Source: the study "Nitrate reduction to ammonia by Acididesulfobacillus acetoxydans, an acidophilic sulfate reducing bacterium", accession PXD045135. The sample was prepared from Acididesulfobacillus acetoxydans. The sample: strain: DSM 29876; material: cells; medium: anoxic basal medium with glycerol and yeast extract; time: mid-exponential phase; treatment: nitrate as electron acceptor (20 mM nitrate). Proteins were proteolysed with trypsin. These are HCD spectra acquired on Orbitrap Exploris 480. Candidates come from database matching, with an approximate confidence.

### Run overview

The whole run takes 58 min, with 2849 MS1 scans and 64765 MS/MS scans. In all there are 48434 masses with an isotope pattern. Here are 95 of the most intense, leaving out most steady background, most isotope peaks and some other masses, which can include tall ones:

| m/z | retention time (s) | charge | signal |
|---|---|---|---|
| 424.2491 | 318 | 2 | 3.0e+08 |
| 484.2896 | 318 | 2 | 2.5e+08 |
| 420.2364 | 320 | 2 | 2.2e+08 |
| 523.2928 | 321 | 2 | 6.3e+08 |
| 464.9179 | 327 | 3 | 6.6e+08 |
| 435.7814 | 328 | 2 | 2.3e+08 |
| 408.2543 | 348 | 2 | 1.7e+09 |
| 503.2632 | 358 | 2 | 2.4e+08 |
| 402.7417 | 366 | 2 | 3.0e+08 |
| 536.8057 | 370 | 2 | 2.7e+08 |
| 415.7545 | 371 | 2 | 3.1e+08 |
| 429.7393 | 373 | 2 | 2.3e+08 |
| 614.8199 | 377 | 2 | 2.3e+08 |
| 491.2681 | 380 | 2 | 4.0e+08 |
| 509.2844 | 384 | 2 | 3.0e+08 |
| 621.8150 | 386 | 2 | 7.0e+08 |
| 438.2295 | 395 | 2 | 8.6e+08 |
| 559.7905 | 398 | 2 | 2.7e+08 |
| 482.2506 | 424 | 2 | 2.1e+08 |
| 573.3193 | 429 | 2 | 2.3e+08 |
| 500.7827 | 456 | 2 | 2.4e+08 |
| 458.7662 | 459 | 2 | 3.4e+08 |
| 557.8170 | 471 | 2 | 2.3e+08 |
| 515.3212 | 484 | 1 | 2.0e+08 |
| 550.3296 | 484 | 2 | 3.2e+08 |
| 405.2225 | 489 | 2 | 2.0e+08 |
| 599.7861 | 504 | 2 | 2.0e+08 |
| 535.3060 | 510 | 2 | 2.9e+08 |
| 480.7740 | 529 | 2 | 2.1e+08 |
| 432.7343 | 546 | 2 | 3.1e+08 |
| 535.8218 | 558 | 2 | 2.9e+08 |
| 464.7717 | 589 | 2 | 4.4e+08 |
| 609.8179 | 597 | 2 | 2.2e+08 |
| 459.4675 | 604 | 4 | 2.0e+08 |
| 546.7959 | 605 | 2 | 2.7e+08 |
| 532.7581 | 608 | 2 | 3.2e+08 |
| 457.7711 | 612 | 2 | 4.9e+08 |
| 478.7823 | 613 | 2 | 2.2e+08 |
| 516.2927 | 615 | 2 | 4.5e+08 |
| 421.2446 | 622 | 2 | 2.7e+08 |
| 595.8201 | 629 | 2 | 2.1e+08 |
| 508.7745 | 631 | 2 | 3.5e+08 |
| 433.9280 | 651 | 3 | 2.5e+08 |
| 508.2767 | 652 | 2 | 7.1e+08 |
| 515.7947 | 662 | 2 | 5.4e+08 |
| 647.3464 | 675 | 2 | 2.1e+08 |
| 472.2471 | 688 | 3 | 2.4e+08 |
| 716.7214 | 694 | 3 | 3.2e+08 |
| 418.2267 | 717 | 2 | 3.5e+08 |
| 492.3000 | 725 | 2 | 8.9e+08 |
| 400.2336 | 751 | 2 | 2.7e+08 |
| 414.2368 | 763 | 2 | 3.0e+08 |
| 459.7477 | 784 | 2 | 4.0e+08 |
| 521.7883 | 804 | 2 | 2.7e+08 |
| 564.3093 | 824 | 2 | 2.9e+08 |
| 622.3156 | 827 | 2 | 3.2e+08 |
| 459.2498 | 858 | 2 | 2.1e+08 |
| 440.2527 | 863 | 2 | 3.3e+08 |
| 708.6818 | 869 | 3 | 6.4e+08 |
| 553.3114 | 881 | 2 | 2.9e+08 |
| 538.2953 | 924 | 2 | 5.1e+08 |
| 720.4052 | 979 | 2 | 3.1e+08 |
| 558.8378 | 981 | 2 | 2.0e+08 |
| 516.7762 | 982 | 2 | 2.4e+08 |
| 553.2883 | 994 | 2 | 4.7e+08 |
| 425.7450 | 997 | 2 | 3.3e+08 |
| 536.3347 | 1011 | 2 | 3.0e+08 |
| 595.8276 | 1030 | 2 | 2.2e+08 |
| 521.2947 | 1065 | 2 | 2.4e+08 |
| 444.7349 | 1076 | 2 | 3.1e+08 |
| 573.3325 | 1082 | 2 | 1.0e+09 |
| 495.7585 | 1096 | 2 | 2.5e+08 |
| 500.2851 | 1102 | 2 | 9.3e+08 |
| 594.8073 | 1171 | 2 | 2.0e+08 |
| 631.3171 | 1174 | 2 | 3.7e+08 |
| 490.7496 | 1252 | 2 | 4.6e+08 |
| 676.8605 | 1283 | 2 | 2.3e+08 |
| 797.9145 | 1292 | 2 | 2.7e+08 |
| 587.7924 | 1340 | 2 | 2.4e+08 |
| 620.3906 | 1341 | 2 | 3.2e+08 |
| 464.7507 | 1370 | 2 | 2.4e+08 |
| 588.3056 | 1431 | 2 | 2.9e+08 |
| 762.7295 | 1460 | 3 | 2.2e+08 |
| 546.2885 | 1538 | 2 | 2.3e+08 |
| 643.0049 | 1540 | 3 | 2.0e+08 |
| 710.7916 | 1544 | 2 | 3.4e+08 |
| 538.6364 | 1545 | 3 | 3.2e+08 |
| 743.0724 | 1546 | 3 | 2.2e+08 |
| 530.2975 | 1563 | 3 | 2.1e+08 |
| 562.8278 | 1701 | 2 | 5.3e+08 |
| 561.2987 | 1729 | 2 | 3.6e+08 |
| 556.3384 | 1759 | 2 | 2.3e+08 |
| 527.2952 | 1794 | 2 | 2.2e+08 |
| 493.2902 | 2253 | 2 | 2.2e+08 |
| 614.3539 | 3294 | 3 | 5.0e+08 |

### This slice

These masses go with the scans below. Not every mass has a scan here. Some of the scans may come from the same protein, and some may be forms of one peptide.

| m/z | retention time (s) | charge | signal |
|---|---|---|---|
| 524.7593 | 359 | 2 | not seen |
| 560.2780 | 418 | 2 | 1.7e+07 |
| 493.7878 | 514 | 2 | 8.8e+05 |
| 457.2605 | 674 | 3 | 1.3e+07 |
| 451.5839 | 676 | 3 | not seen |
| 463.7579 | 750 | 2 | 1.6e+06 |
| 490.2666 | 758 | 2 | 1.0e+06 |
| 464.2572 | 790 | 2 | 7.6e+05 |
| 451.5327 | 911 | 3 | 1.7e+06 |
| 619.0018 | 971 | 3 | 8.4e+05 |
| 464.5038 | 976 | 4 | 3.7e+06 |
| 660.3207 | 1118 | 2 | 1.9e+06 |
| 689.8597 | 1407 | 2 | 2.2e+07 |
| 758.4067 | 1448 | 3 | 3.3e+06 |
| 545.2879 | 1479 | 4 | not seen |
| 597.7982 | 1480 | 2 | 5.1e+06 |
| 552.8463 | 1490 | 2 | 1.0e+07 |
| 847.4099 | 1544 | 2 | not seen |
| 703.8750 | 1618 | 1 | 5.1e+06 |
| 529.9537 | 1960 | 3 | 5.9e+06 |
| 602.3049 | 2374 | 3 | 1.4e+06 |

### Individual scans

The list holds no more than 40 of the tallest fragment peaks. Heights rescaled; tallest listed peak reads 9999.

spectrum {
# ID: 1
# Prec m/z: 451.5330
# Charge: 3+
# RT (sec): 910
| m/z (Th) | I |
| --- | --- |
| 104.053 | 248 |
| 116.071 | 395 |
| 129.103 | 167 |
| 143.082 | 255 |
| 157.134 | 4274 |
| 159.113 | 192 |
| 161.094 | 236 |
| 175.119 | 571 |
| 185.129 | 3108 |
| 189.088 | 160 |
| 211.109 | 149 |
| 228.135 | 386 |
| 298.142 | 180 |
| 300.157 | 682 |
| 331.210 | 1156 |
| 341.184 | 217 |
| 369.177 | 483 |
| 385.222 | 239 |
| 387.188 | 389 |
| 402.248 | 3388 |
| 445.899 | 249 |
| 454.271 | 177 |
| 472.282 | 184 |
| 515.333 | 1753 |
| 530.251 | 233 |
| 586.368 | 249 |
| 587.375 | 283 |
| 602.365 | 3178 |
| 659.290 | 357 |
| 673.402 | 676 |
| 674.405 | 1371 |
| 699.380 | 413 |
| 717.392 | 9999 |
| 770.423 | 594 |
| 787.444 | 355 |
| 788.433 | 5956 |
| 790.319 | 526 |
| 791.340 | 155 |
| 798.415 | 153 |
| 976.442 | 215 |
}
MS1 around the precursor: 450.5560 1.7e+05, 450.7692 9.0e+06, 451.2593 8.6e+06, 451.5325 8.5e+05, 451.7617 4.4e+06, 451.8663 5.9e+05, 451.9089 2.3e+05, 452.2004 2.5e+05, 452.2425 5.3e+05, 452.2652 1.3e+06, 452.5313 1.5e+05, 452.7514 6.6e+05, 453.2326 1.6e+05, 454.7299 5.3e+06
Putative peptide: STGMSVMEMSHR
Confidence: 0.90
Protein: Phosphoserine aminotransferase (serC, A0A8S0XUR1)
Fragment assignments: y1 (175.119); y4 (530.251); y5 (659.290); y6 (790.319); y8 (976.442); b2 (189.088); a2 (161.094); M immonium (104.053)
Likely interfering peptide: LADSLAGVR (2+), giving b2 (185.129); b3 (300.157); y3 (331.210); b4 (387.188); y4 (402.248); y5 (515.333); y6 (602.365); y7 (717.392); y8 (788.433)

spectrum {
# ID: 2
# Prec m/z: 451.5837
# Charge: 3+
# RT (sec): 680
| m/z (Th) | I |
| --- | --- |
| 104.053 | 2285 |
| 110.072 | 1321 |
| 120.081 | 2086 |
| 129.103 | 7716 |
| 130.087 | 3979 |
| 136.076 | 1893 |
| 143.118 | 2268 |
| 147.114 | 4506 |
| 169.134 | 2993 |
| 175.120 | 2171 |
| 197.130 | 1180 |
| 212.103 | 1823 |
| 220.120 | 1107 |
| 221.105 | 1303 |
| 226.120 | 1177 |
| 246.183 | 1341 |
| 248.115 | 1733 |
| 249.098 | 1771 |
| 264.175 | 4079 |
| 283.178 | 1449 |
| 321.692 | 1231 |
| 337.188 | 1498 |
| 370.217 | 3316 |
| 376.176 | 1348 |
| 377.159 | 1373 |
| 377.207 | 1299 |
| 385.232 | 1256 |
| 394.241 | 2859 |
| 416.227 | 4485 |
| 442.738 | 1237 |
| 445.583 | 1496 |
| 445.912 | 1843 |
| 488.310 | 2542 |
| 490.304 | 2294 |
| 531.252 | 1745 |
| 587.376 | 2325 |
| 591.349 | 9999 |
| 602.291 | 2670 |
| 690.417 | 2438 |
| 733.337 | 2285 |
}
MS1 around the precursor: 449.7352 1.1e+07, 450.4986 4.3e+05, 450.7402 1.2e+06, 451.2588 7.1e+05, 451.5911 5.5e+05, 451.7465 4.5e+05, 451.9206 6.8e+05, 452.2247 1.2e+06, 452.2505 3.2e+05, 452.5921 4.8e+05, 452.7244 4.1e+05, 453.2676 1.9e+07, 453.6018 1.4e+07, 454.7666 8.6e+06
Putative peptide: [Gln->pyro-Glu]-QHQFNKVELVK
Confidence: 0.99
Protein: Serine--tRNA ligase (serS, A0A8S0W1T1)
Fragment assignments: y1 (147.114); y2 (246.183); y4 (488.310); y5 (587.376); b2 (249.098); b3 (377.159); y1-H2O (129.103); y1-NH3 (130.087); a2 (221.105); prec-H2O+++ (445.583); prec-NH3+++ (445.912); H immonium (110.072); F immonium (120.081)
Likely interfering peptide: GLMADPSGR (2+), giving y1 (175.120); y4 (416.227); y5 (531.252); y6 (602.291); y7 (733.337)

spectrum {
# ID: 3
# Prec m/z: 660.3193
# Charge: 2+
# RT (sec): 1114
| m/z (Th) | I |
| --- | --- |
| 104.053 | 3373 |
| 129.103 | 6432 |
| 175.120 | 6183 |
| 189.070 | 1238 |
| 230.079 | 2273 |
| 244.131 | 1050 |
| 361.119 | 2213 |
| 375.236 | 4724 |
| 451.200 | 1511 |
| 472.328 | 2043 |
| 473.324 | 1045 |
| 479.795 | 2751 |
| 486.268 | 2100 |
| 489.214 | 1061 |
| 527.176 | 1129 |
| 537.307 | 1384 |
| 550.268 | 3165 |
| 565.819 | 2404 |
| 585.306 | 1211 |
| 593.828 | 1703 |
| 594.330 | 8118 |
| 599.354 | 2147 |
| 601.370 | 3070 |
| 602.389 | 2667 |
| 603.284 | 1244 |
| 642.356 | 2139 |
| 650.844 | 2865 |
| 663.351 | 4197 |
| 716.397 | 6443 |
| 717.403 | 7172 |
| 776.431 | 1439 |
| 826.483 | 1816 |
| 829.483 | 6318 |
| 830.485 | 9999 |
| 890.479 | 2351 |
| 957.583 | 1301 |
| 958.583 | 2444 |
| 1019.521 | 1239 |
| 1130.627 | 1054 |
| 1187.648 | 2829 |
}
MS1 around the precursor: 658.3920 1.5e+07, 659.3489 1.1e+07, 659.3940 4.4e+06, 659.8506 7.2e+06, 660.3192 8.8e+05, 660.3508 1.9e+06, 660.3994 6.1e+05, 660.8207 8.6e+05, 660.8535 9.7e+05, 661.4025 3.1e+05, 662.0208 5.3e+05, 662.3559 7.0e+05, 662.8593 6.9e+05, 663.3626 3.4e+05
Putative peptide: GGDAENLIVEM[Oxidation]R
Confidence: 0.99
Protein: Serine--tRNA ligase (serS, A0A8S0W1T1)
Fragment assignments: y1 (175.120); y3 (451.200); y4 (550.268); y5 (663.351); y6 (776.431); y7 (890.479); y8 (1019.521); b3 (230.079); y4-CH4SO (486.268); y5-CH4SO (599.354); y7-CH4SO (826.483); b6-NH3 (527.176); M immonium (104.053)
Likely interfering peptide: MGGDKLDEAIIR (2+), giving b2 (189.070); b4 (361.119); y4 (472.328); b5 (489.214); y5 (601.370); y6 (716.397); y7 (829.483)

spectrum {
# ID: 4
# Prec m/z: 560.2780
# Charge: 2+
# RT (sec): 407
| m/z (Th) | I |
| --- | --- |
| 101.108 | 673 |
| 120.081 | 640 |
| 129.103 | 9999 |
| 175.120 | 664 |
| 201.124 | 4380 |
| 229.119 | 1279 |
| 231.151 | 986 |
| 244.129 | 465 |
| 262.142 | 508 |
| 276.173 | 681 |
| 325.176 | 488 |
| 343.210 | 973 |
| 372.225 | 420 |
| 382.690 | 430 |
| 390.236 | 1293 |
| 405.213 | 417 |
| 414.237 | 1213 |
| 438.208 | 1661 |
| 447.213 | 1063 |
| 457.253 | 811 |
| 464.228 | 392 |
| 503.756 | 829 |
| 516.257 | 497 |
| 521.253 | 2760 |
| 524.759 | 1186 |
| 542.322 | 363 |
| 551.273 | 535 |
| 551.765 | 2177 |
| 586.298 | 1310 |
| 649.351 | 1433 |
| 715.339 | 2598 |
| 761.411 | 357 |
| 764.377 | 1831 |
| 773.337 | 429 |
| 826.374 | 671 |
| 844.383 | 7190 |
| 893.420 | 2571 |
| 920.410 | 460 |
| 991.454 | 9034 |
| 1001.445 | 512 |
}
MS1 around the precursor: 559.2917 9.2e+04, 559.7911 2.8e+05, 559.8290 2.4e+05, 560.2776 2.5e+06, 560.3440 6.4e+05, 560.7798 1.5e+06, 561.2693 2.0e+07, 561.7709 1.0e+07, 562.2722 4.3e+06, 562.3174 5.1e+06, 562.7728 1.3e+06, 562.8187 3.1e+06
Putative peptide: KFEEENPRA
Confidence: 0.99
Protein: Phosphoserine aminotransferase (serC, A0A8S0XUR1)
Fragment assignments: y3 (343.210); y4 (457.253); y5 (586.298); y6 (715.339); y7 (844.383); y8 (991.454); b2 (276.173); b3 (405.213); y7-H2O (826.374); a1 (101.108); prec-H2O++ (551.273); prec-NH3++ (551.765); F immonium (120.081)

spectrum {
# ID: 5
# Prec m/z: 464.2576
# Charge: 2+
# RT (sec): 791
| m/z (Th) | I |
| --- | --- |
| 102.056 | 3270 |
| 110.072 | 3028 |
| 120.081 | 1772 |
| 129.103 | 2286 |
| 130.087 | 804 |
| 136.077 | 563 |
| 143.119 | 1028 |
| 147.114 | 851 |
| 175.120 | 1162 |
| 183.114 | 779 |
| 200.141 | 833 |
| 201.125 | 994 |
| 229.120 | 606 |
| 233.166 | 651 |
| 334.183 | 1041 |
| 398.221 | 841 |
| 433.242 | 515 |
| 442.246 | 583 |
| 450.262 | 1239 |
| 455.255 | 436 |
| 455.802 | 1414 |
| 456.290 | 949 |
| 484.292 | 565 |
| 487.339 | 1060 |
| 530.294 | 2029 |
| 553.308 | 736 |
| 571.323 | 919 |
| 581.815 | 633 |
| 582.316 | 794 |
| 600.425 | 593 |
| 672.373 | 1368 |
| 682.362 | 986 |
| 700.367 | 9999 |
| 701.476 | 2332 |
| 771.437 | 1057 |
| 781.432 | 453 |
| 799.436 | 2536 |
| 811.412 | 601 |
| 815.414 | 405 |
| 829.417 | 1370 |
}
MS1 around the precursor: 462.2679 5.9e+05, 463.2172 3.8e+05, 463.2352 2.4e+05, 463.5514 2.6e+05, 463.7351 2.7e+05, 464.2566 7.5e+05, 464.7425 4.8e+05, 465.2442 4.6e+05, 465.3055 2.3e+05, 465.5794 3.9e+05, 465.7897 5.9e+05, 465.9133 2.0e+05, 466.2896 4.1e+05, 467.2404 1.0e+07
Putative peptide: QVSNSKHK
Confidence: 0.55
Protein: Integrase (DEACI_0398, A0A8S0Y1V0), if the peptide is right
Fragment assignments: y1 (147.114); y6 (700.367); y7 (799.436); y1-H2O (129.103); y1-NH3 (130.087); y6-H2O (682.362); y7-H2O (781.432); a2 (200.141); prec-H2O++ (455.255); H immonium (110.072)

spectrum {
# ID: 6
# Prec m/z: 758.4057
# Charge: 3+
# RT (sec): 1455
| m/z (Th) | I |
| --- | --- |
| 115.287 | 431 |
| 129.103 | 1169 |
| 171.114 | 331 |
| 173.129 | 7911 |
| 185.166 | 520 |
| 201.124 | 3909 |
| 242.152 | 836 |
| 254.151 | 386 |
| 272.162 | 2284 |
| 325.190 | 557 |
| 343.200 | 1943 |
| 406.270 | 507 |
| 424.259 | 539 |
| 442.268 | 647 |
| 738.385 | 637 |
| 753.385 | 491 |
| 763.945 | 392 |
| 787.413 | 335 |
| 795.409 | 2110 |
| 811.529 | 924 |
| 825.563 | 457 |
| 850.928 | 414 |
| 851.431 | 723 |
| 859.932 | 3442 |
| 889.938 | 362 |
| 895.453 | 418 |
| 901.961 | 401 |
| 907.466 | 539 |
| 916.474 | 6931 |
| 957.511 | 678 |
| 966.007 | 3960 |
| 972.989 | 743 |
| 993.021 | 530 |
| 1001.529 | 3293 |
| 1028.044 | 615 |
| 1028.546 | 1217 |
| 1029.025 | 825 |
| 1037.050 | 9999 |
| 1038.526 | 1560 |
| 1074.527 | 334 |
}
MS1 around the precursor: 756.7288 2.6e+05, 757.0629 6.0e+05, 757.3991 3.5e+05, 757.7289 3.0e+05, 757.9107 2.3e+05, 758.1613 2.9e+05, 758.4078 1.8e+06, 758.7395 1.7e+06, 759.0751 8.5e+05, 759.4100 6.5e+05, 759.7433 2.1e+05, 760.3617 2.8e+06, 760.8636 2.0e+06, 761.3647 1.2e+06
Putative peptide: TVAAVLENYQEEDGRVRVPK
Confidence: 0.90
Protein: Serine--tRNA ligase (serS, A0A8S0W1T1)
Fragment assignments: y7 (811.529); y7++ (406.270); y12++ (738.385); y13++ (795.409); y14++ (859.932); y15++ (916.474); y16++ (966.007); y17++ (1001.529); y18++ (1037.050); b2 (201.124); b3 (272.162); b4 (343.200); b5 (442.268); y1-H2O (129.103); y14-H2O++ (850.928); y15-H2O++ (907.466); y17-NH3++ (993.021); y18-H2O++ (1028.044); b3-H2O (254.151); b4-H2O (325.190); b5-H2O (424.259); a2 (173.129); int. VA (171.114); int. VAA (242.152); y14-H2O++ isotope (851.431); y18-H2O++ isotope (1028.546)

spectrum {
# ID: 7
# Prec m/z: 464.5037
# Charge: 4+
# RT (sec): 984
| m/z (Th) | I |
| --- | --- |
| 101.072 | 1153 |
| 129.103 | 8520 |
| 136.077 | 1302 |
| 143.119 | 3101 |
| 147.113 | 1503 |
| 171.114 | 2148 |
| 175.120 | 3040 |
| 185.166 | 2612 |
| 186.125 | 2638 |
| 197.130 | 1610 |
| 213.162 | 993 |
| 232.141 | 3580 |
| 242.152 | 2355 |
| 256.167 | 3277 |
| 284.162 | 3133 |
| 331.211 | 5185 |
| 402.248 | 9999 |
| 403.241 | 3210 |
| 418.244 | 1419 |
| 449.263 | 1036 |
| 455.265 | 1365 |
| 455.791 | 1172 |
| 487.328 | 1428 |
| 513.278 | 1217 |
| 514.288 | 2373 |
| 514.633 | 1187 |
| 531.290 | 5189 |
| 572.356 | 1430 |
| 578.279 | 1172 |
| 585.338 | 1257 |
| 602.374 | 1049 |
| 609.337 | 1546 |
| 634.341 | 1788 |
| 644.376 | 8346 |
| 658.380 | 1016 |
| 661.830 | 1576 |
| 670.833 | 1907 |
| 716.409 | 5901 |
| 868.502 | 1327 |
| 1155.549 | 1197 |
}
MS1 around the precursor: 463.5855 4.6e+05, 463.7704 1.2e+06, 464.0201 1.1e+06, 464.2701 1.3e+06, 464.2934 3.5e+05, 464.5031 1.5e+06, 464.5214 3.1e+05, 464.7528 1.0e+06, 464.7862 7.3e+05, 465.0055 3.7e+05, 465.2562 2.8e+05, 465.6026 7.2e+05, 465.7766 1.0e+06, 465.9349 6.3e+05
Putative peptide: GKPEYVHTLNGSGLAVGR
Confidence: 0.99
Protein: Serine--tRNA ligase (serS, A0A8S0W1T1)
Fragment assignments: y1 (175.120); y2 (232.141); y3 (331.211); y4 (402.248); y6 (572.356); y8 (716.409); b2 (186.125); b9++ (513.278); b13++ (670.833); y11-NH3++ (514.288); b13-H2O++ (661.830); int. GLA (242.152); Y immonium (136.077)

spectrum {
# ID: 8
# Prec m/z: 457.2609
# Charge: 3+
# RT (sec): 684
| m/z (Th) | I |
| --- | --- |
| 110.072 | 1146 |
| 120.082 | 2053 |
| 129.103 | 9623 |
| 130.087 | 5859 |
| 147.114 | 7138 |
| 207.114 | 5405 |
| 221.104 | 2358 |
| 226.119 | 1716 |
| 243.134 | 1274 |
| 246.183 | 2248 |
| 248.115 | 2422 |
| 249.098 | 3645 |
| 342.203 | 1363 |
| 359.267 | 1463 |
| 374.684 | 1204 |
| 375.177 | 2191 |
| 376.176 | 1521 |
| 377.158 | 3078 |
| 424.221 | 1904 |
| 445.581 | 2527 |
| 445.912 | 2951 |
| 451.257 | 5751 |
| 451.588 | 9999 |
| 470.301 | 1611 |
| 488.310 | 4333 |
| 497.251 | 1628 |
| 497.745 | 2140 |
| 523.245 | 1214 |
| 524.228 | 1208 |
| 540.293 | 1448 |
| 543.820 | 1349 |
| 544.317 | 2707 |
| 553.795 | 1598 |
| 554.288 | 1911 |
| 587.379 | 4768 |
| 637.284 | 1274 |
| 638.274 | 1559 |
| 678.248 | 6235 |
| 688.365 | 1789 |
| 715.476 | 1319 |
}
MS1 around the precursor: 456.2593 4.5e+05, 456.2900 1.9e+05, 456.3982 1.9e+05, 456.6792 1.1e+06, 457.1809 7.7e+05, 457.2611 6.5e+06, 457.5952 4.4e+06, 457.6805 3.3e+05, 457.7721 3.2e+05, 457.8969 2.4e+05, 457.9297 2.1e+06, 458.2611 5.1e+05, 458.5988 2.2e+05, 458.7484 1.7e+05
Compared with scan 2, this peptide measures about 17.03 Da heavier. The peaks in common include scan 2's y1, y2, y4 and y5.
Putative peptide: QHQFNKVELVK
Confidence: 0.99
Protein: Serine--tRNA ligase (serS, A0A8S0W1T1)
Fragment assignments: y1 (147.114); y2 (246.183); y3 (359.267); y4 (488.310); y5 (587.379); y6 (715.476); y1-H2O (129.103); y1-NH3 (130.087); y4-H2O (470.301); y9-H2O++ (543.820); y9-NH3++ (544.317); b2-H2O (248.115); b2-NH3 (249.098); b3-H2O (376.176); b3-NH3 (377.158); b4-H2O (523.245); b4-NH3 (524.228); b5-H2O (637.284); b5-NH3 (638.274); b8-H2O++ (497.251); b8-NH3++ (497.745); b9-H2O++ (553.795); b9-NH3++ (554.288); prec-H2O+++ (451.257); prec-NH3+++ (451.588); int. EL (243.134); int. VEL (342.203); H immonium (110.072); F immonium (120.082)

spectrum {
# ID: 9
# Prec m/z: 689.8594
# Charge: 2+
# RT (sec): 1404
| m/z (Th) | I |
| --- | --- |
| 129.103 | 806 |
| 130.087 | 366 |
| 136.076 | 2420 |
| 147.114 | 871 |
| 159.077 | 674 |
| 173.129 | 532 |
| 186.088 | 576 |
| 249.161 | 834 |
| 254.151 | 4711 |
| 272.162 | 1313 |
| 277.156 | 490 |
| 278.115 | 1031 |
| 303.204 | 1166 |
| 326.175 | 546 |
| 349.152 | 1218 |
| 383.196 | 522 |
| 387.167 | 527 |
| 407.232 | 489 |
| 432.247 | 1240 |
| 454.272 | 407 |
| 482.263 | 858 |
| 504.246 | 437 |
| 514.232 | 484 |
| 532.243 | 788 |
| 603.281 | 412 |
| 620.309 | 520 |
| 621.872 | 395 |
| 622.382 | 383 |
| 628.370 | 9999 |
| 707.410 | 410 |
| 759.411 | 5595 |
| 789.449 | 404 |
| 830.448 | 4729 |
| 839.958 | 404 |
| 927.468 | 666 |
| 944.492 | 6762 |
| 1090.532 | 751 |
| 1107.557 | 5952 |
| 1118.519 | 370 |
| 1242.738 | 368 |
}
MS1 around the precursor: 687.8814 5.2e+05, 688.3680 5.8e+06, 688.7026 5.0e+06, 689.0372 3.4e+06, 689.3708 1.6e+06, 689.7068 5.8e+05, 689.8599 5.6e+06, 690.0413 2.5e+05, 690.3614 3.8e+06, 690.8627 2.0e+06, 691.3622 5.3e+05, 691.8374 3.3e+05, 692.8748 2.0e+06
Putative peptide: ASIYNAMPVEGVK
Confidence: 0.99
Protein: Phosphoserine aminotransferase (serC, A0A8S0XUR1)
Fragment assignments: y1 (147.114); y3 (303.204); y4 (432.247); y6 (628.370); y7 (759.411); y8 (830.448); y9 (944.492); y10 (1107.557); b2 (159.077); b3 (272.162); b6 (620.309); y1-H2O (129.103); y1-NH3 (130.087); y9-NH3 (927.468); y10-NH3 (1090.532); b3-H2O (254.151); b5-NH3 (532.243); b6-NH3 (603.281); int. NA (186.088); int. IY-CO (249.161); int. IY (277.156); int. YN (278.115); int. PVE (326.175); int. YNA (349.152); int. PVEG (383.196); int. PVEGV (482.263); Y immonium (136.076)

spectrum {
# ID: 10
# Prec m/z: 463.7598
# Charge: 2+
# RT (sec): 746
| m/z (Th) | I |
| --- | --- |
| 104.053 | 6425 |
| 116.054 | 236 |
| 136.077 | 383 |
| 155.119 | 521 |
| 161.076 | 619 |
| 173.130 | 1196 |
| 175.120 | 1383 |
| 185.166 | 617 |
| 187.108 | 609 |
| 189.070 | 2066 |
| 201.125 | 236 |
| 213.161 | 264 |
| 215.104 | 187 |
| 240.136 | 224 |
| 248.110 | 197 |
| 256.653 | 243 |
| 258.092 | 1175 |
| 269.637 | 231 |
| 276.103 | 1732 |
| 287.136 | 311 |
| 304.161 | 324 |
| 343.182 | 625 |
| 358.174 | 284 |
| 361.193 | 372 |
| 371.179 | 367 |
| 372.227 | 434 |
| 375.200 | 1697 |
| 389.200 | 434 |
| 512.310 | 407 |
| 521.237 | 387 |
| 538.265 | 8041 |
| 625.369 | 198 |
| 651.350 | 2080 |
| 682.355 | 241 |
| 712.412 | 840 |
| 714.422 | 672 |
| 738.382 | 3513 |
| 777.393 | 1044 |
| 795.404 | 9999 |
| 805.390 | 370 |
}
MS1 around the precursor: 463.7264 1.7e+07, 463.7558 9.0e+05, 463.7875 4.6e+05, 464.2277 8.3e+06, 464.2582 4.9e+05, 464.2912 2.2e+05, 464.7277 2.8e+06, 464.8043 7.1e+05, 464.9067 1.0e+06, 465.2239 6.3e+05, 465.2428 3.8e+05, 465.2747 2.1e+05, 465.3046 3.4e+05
Putative peptide: DVSIHSLR
Confidence: 0.90
Protein: Integrase (DEACI_0398, A0A8S0Y1V0)
Fragment assignments: y1 (175.120); y4++ (256.653); y6 (712.412); b2 (215.104); a2 (187.108)
Likely interfering peptide: MGSIYAER (2+), giving b2 (189.070); b3 (276.103); y2 (304.161); y3 (375.200); y4 (538.265); y5 (651.350); y6 (738.382); y7 (795.404)

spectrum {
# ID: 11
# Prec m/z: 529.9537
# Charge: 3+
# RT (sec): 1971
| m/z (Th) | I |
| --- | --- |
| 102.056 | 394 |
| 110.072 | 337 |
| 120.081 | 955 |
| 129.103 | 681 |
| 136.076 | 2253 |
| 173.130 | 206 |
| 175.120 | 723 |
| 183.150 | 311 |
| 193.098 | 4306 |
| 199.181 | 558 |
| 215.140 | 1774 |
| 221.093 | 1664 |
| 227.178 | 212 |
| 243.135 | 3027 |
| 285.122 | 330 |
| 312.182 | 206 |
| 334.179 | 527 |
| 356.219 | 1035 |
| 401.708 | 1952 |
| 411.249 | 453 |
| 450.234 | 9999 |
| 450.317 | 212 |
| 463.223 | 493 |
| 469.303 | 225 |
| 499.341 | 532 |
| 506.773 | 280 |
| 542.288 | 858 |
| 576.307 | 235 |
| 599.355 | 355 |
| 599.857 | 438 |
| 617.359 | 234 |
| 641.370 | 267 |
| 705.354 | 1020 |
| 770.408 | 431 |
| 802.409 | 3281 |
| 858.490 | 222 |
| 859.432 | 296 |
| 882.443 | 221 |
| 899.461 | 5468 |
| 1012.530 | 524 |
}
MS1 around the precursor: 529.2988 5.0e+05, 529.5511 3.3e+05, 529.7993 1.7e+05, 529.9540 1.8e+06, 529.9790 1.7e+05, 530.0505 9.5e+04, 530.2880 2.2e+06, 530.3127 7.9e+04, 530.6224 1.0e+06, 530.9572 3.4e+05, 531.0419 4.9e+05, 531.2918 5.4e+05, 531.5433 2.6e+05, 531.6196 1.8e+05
Putative peptide: GYLEILPPYMVHR
Confidence: 0.99
Protein: Serine--tRNA ligase (serS, A0A8S0W1T1)
Fragment assignments: y1 (175.120); y2 (312.182); y3 (411.249); y4 (542.288); y5 (705.354); y6 (802.409); y6++ (401.708); y7 (899.461); y7++ (450.234); y8++ (506.773); b2 (221.093); b3 (334.179); b4 (463.223); b5 (576.307); y7-NH3 (882.443); a2 (193.098); int. IL-CO (199.181); int. LE-CO (215.140); int. IL (227.178); int. LE (243.135); int. LEI (356.219); int. LEIL (469.303); E immonium (102.056); H immonium (110.072); Y immonium (136.076)

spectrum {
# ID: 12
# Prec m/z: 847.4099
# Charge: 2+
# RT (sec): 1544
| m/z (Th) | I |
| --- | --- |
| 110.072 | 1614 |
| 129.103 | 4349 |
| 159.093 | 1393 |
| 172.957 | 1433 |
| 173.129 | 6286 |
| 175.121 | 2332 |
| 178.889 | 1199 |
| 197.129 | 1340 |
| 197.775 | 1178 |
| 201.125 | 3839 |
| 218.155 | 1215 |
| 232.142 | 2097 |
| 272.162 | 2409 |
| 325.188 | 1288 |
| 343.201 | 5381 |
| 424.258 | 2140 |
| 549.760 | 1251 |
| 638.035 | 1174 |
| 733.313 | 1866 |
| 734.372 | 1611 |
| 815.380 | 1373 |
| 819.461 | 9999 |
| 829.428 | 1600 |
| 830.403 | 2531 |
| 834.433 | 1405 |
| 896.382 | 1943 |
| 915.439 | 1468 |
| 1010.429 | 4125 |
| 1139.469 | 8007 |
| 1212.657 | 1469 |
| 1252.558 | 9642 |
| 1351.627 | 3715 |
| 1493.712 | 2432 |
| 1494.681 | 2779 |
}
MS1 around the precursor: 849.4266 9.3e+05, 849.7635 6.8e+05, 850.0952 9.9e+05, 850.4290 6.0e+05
Compared with scan 6, this peptide measures about 579.39 Da lighter. Shared peaks include that scan's b2, b3 and b4. Moved by the same mass: that scan's y7 to 232.142 (y2 here).
Putative peptide: TVAAVLENYQEEDGR
Confidence: 0.99
Protein: Serine--tRNA ligase (serS, A0A8S0W1T1)
Fragment assignments: y1 (175.121); y2 (232.142); y6 (733.313); y7 (896.382); y8 (1010.429); y9 (1139.469); y10 (1252.558); y11 (1351.627); y13 (1493.712); b2 (201.125); b3 (272.162); b4 (343.201); b4-H2O (325.188); b5-H2O (424.258); a2 (173.129)

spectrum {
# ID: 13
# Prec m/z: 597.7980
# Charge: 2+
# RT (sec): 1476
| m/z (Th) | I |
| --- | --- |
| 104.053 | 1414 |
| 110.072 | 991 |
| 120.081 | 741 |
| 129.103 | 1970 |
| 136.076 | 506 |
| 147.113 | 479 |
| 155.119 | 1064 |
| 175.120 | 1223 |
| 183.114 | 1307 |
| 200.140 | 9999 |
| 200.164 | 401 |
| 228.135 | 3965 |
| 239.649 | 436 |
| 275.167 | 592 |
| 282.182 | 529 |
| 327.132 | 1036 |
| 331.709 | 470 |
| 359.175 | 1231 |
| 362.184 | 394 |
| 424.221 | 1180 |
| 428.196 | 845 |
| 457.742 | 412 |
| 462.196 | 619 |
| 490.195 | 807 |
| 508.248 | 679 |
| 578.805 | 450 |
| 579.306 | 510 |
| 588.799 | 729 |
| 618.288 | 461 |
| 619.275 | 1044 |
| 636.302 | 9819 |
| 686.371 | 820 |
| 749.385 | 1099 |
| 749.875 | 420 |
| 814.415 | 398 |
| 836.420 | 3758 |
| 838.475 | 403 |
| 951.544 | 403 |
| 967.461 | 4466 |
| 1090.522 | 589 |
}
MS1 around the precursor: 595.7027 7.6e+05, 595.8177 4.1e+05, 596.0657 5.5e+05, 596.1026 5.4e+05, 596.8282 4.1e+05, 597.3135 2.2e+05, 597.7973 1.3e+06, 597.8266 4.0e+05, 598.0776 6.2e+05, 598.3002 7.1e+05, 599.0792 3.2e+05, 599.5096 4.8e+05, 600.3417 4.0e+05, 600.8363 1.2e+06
Putative peptide: NLMSIPDNYK
Confidence: 0.99
Protein: Phosphoserine aminotransferase (serC, A0A8S0XUR1)
Fragment assignments: y1 (147.113); y3 (424.221); y5 (636.302); y6 (749.385); y7 (836.420); y8 (967.461); b2 (228.135); b3 (359.175); y1-H2O (129.103); y5-H2O (618.288); y5-NH3 (619.275); b4-H2O (428.196); a2 (200.140); prec-H2O++ (588.799); int. PDN (327.132); int. PDNY (490.195); M immonium (104.053); Y immonium (136.076)

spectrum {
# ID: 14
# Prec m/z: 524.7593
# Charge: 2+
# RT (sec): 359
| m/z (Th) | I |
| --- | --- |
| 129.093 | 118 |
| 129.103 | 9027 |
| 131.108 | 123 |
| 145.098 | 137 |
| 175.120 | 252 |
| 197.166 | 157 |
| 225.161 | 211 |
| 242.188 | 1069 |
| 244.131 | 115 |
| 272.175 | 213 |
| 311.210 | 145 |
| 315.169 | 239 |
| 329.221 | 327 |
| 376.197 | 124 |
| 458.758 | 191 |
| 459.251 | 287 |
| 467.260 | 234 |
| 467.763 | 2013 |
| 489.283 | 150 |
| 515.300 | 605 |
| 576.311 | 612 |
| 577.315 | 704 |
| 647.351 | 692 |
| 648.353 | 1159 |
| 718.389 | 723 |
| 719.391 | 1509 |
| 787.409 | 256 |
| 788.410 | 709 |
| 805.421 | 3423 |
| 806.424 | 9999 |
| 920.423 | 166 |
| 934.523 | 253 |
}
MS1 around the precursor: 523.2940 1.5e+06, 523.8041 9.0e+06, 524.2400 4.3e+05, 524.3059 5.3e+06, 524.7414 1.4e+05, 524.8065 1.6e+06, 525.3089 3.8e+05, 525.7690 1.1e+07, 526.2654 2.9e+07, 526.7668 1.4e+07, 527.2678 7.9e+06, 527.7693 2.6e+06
Putative peptide: KFEEENPR
Confidence: 0.90
Protein: Phosphoserine aminotransferase (serC, A0A8S0XUR1)
Fragment assignments: y1 (175.120); y2 (272.175); y7 (920.423)
Likely interfering peptide: LKSAASLNSR (2+), giving b2 (242.188); b3 (329.221); y5 (576.311); y6 (647.351); y7 (718.389); y8 (805.421)

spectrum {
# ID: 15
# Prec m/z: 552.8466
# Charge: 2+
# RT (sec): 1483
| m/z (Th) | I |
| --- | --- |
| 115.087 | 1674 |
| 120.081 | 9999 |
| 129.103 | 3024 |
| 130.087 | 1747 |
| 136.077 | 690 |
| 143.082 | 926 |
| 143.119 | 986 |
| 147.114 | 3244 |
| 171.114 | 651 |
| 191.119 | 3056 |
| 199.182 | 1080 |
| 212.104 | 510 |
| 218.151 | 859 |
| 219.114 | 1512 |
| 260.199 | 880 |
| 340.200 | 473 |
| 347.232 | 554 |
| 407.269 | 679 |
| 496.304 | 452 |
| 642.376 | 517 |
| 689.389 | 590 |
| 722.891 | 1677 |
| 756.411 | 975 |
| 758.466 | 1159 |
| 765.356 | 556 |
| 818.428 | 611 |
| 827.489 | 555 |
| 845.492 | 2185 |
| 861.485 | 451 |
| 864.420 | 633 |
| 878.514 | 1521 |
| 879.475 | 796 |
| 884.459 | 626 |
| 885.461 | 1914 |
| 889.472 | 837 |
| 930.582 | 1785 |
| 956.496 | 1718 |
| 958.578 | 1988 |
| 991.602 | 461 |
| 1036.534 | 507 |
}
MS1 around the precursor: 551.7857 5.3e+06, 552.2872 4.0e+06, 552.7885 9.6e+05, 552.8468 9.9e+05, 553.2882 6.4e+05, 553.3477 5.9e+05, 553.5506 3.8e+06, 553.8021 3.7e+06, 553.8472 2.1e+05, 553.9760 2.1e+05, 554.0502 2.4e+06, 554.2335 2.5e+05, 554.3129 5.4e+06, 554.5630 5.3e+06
Putative peptide: LLFRVESLK
Confidence: 0.99
Protein: Serine--tRNA ligase (serS, A0A8S0W1T1)
Fragment assignments: y1 (147.114); y2 (260.199); y3 (347.232); y7 (878.514); y8 (991.602); y8++ (496.304); b6 (758.466); b7 (845.492); b8 (958.578); y1-H2O (129.103); y1-NH3 (130.087); y7-NH3 (861.485); b7-H2O (827.489); a2 (199.182); a8 (930.582); F immonium (120.081)
Likely interfering peptide: AAGLDPNKPPLTFAEVEKDAK (4+), giving b2 (143.082); y2 (218.151); y6 (689.389); y7 (818.428); y8 (889.472); y9 (1036.534)

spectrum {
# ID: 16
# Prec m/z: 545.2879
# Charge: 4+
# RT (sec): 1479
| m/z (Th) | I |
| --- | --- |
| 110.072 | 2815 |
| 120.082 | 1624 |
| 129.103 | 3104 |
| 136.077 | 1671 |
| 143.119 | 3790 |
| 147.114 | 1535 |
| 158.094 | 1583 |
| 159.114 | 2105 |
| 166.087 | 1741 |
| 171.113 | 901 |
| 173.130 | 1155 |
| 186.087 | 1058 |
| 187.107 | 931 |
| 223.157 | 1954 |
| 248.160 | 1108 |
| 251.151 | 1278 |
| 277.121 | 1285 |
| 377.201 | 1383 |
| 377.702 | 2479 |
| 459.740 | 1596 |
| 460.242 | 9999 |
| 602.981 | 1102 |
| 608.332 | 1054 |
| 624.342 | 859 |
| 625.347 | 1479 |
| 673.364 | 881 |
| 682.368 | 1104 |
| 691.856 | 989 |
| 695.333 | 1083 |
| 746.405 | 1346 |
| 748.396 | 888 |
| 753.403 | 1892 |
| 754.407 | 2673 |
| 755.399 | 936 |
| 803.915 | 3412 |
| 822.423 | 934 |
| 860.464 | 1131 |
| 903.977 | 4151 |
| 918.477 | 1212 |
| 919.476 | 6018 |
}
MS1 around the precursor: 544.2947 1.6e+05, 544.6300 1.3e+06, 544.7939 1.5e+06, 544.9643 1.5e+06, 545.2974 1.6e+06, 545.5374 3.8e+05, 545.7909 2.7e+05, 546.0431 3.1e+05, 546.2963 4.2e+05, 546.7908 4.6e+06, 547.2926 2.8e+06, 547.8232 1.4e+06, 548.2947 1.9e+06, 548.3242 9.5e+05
Putative peptide: NASVSLDEFLQKEEERRK
Confidence: 0.90
Protein: Serine--tRNA ligase (serS, A0A8S0W1T1)
Fragment assignments: y1 (147.114); y9++ (608.332); y11++ (746.405); y12++ (803.915); y13++ (860.464); y14++ (903.977); y14+++ (602.981); b2 (186.087); y1-H2O (129.103); y10-NH3++ (673.364); a2 (158.094); F immonium (120.082)

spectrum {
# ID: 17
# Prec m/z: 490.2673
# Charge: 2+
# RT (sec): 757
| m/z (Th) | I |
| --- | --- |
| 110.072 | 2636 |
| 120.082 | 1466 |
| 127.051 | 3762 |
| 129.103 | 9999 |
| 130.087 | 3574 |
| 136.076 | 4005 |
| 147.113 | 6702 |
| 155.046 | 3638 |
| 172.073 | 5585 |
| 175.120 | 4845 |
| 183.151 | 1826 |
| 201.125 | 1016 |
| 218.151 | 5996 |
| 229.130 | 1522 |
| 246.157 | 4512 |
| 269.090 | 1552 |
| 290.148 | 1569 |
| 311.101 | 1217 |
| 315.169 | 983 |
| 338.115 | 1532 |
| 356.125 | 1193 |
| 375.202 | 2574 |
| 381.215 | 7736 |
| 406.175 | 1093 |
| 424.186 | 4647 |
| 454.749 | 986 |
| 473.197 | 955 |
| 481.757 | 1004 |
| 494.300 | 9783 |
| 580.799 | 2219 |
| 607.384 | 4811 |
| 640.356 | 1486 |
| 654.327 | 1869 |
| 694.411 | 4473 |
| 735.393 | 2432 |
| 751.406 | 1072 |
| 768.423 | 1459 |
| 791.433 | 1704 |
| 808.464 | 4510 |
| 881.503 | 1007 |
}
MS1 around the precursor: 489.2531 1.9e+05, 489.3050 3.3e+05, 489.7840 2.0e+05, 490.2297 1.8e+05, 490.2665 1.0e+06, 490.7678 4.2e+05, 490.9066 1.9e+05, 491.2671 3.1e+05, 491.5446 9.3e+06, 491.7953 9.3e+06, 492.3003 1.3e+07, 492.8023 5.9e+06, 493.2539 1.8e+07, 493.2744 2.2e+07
Putative peptide: GNNSILYAK
Confidence: 0.99
Protein: DUF554 domain-containing protein (DEACI_0441, A0A8S0WE32)
Fragment assignments: y1 (147.113); y2 (218.151); y3 (381.215); y4 (494.300); y5 (607.384); y6 (694.411); y7 (808.464); b2 (172.073); y1-H2O (129.103); y1-NH3 (130.087); y2-NH3 (201.125); y7-NH3 (791.433); b2-NH3 (155.046); b3-NH3 (269.090); b4-NH3 (356.125); prec-NH3++ (481.757); int. NSI (315.169); Y immonium (136.076)

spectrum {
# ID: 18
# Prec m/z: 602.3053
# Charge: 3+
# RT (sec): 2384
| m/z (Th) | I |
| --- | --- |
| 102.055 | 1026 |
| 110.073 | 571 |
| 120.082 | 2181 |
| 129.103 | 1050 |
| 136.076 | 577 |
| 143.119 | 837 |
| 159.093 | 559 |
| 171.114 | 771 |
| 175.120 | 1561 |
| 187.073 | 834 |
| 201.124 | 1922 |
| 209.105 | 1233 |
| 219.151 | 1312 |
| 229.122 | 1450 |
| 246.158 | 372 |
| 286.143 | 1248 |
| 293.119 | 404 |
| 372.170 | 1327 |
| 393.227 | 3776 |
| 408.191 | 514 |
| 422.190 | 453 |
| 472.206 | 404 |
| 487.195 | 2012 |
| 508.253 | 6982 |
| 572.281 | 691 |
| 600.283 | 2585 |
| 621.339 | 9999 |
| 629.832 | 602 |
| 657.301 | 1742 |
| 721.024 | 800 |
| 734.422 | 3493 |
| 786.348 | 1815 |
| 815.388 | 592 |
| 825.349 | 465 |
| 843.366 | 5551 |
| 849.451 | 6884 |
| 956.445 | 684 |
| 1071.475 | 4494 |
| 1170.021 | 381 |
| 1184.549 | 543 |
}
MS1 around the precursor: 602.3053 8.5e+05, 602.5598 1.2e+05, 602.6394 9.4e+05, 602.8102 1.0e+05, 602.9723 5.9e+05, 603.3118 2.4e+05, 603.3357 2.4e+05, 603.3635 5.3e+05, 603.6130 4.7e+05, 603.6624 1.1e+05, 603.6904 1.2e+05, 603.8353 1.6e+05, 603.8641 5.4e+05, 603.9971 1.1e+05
Putative peptide: AHYDIGEGLDILDFAR
Confidence: 0.99
Protein: Serine--tRNA ligase (serS, A0A8S0W1T1)
Fragment assignments: y1 (175.120); y2 (246.158); y3 (393.227); y4 (508.253); y5 (621.339); y6 (734.422); y7 (849.451); b2 (209.105); b3 (372.170); b4 (487.195); b5 (600.283); b6 (657.301); b7 (786.348); b8 (843.366); b8++ (422.190); b9 (956.445); b10 (1071.475); b11 (1184.549); b8-H2O (825.349); int. IG-CO (143.119); int. IG (171.114); int. GE (187.073); int. DI-CO (201.124); int. DI (229.122); int. DIG (286.143); E immonium (102.055); H immonium (110.073); F immonium (120.082); Y immonium (136.076)

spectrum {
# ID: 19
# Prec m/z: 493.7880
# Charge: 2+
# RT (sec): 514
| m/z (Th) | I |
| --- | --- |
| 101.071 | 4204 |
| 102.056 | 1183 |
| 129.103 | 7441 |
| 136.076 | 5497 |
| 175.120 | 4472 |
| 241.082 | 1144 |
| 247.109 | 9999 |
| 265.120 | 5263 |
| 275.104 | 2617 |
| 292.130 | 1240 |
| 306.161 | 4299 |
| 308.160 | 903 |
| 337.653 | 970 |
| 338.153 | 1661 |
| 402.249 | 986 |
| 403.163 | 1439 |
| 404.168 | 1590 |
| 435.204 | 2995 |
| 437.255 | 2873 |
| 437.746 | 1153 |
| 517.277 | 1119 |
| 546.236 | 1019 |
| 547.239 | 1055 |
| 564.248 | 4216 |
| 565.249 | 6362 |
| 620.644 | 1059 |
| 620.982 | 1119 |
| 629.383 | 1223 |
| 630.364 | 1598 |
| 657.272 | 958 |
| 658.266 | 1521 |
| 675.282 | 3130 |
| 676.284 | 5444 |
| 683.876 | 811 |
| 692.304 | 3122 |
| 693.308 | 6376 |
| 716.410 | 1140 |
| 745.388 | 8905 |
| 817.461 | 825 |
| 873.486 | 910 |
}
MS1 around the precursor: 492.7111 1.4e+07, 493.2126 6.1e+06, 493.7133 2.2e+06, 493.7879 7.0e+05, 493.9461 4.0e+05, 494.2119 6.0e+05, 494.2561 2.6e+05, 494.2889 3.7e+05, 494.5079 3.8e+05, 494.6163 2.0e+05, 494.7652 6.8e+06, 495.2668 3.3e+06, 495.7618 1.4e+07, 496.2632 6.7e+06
Putative peptide: IKDIDVQR
Confidence: 0.99
Protein: Integrase (DEACI_0398, A0A8S0Y1V0)
Fragment assignments: y1 (175.120); y3 (402.249); y4 (517.277); y5 (630.364); y6 (745.388); y7 (873.486); Q immonium (101.071)

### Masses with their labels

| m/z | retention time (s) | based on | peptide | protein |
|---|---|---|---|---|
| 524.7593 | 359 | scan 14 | KFEEENPR | serC |
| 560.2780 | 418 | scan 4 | KFEEENPRA | serC |
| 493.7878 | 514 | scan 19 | IKDIDVQR | Integrase (A0A8S0Y1V0) |
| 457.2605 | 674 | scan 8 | QHQFNKVELVK | serS |
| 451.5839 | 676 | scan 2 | [Gln->pyro-Glu]-QHQFNKVELVK | serS |
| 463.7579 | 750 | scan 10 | DVSIHSLR | Integrase (A0A8S0Y1V0) |
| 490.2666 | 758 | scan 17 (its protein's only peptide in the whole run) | GNNSILYAK | DUF554 domain-containing protein (A0A8S0WE32) (rests on one peptide) |
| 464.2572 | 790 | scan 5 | QVSNSKHK (uncertain) | Integrase (A0A8S0Y1V0), if the peptide is right |
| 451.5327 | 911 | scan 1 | STGMSVMEMSHR | serC |
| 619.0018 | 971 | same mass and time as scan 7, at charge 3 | GKPEYVHTLNGSGLAVGR | serS |
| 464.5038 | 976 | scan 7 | GKPEYVHTLNGSGLAVGR | serS |
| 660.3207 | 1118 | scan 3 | GGDAENLIVEM[Oxidation]R | serS |
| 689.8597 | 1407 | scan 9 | ASIYNAMPVEGVK | serC |
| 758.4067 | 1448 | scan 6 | TVAAVLENYQEEDGRVRVPK | serS |
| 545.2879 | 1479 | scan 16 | NASVSLDEFLQKEEERRK | serS |
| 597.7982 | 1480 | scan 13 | NLMSIPDNYK | serC |
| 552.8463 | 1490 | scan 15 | LLFRVESLK | serS |
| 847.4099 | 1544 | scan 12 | TVAAVLENYQEEDGR | serS |
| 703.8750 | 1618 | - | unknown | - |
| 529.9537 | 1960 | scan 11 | GYLEILPPYMVHR | serS |
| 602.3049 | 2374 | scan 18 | AHYDIGEGLDILDFAR | serS |

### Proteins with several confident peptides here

- Scans 1, 4, 9, 13 and 14: 5 peptides of Phosphoserine aminotransferase (serC, A0A8S0XUR1). These scans cover residues 28-39, 56-65, 331-343 and 351-359 of its 359 residues.
- Scans 2, 3, 6, 7, 8, 11, 12, 15, 16 and 18: 9 peptides of Serine--tRNA ligase (serS, A0A8S0W1T1). These scans cover residues 22-48, 65-76, 138-153, 188-200, 276-286 and 372-409 of its 421 residues.
- Scans 10 and 19: 2 peptides of Integrase (DEACI_0398, A0A8S0Y1V0). These scans cover residues 233-240 and 310-317 of its 371 residues. Scan 5 may belong here too.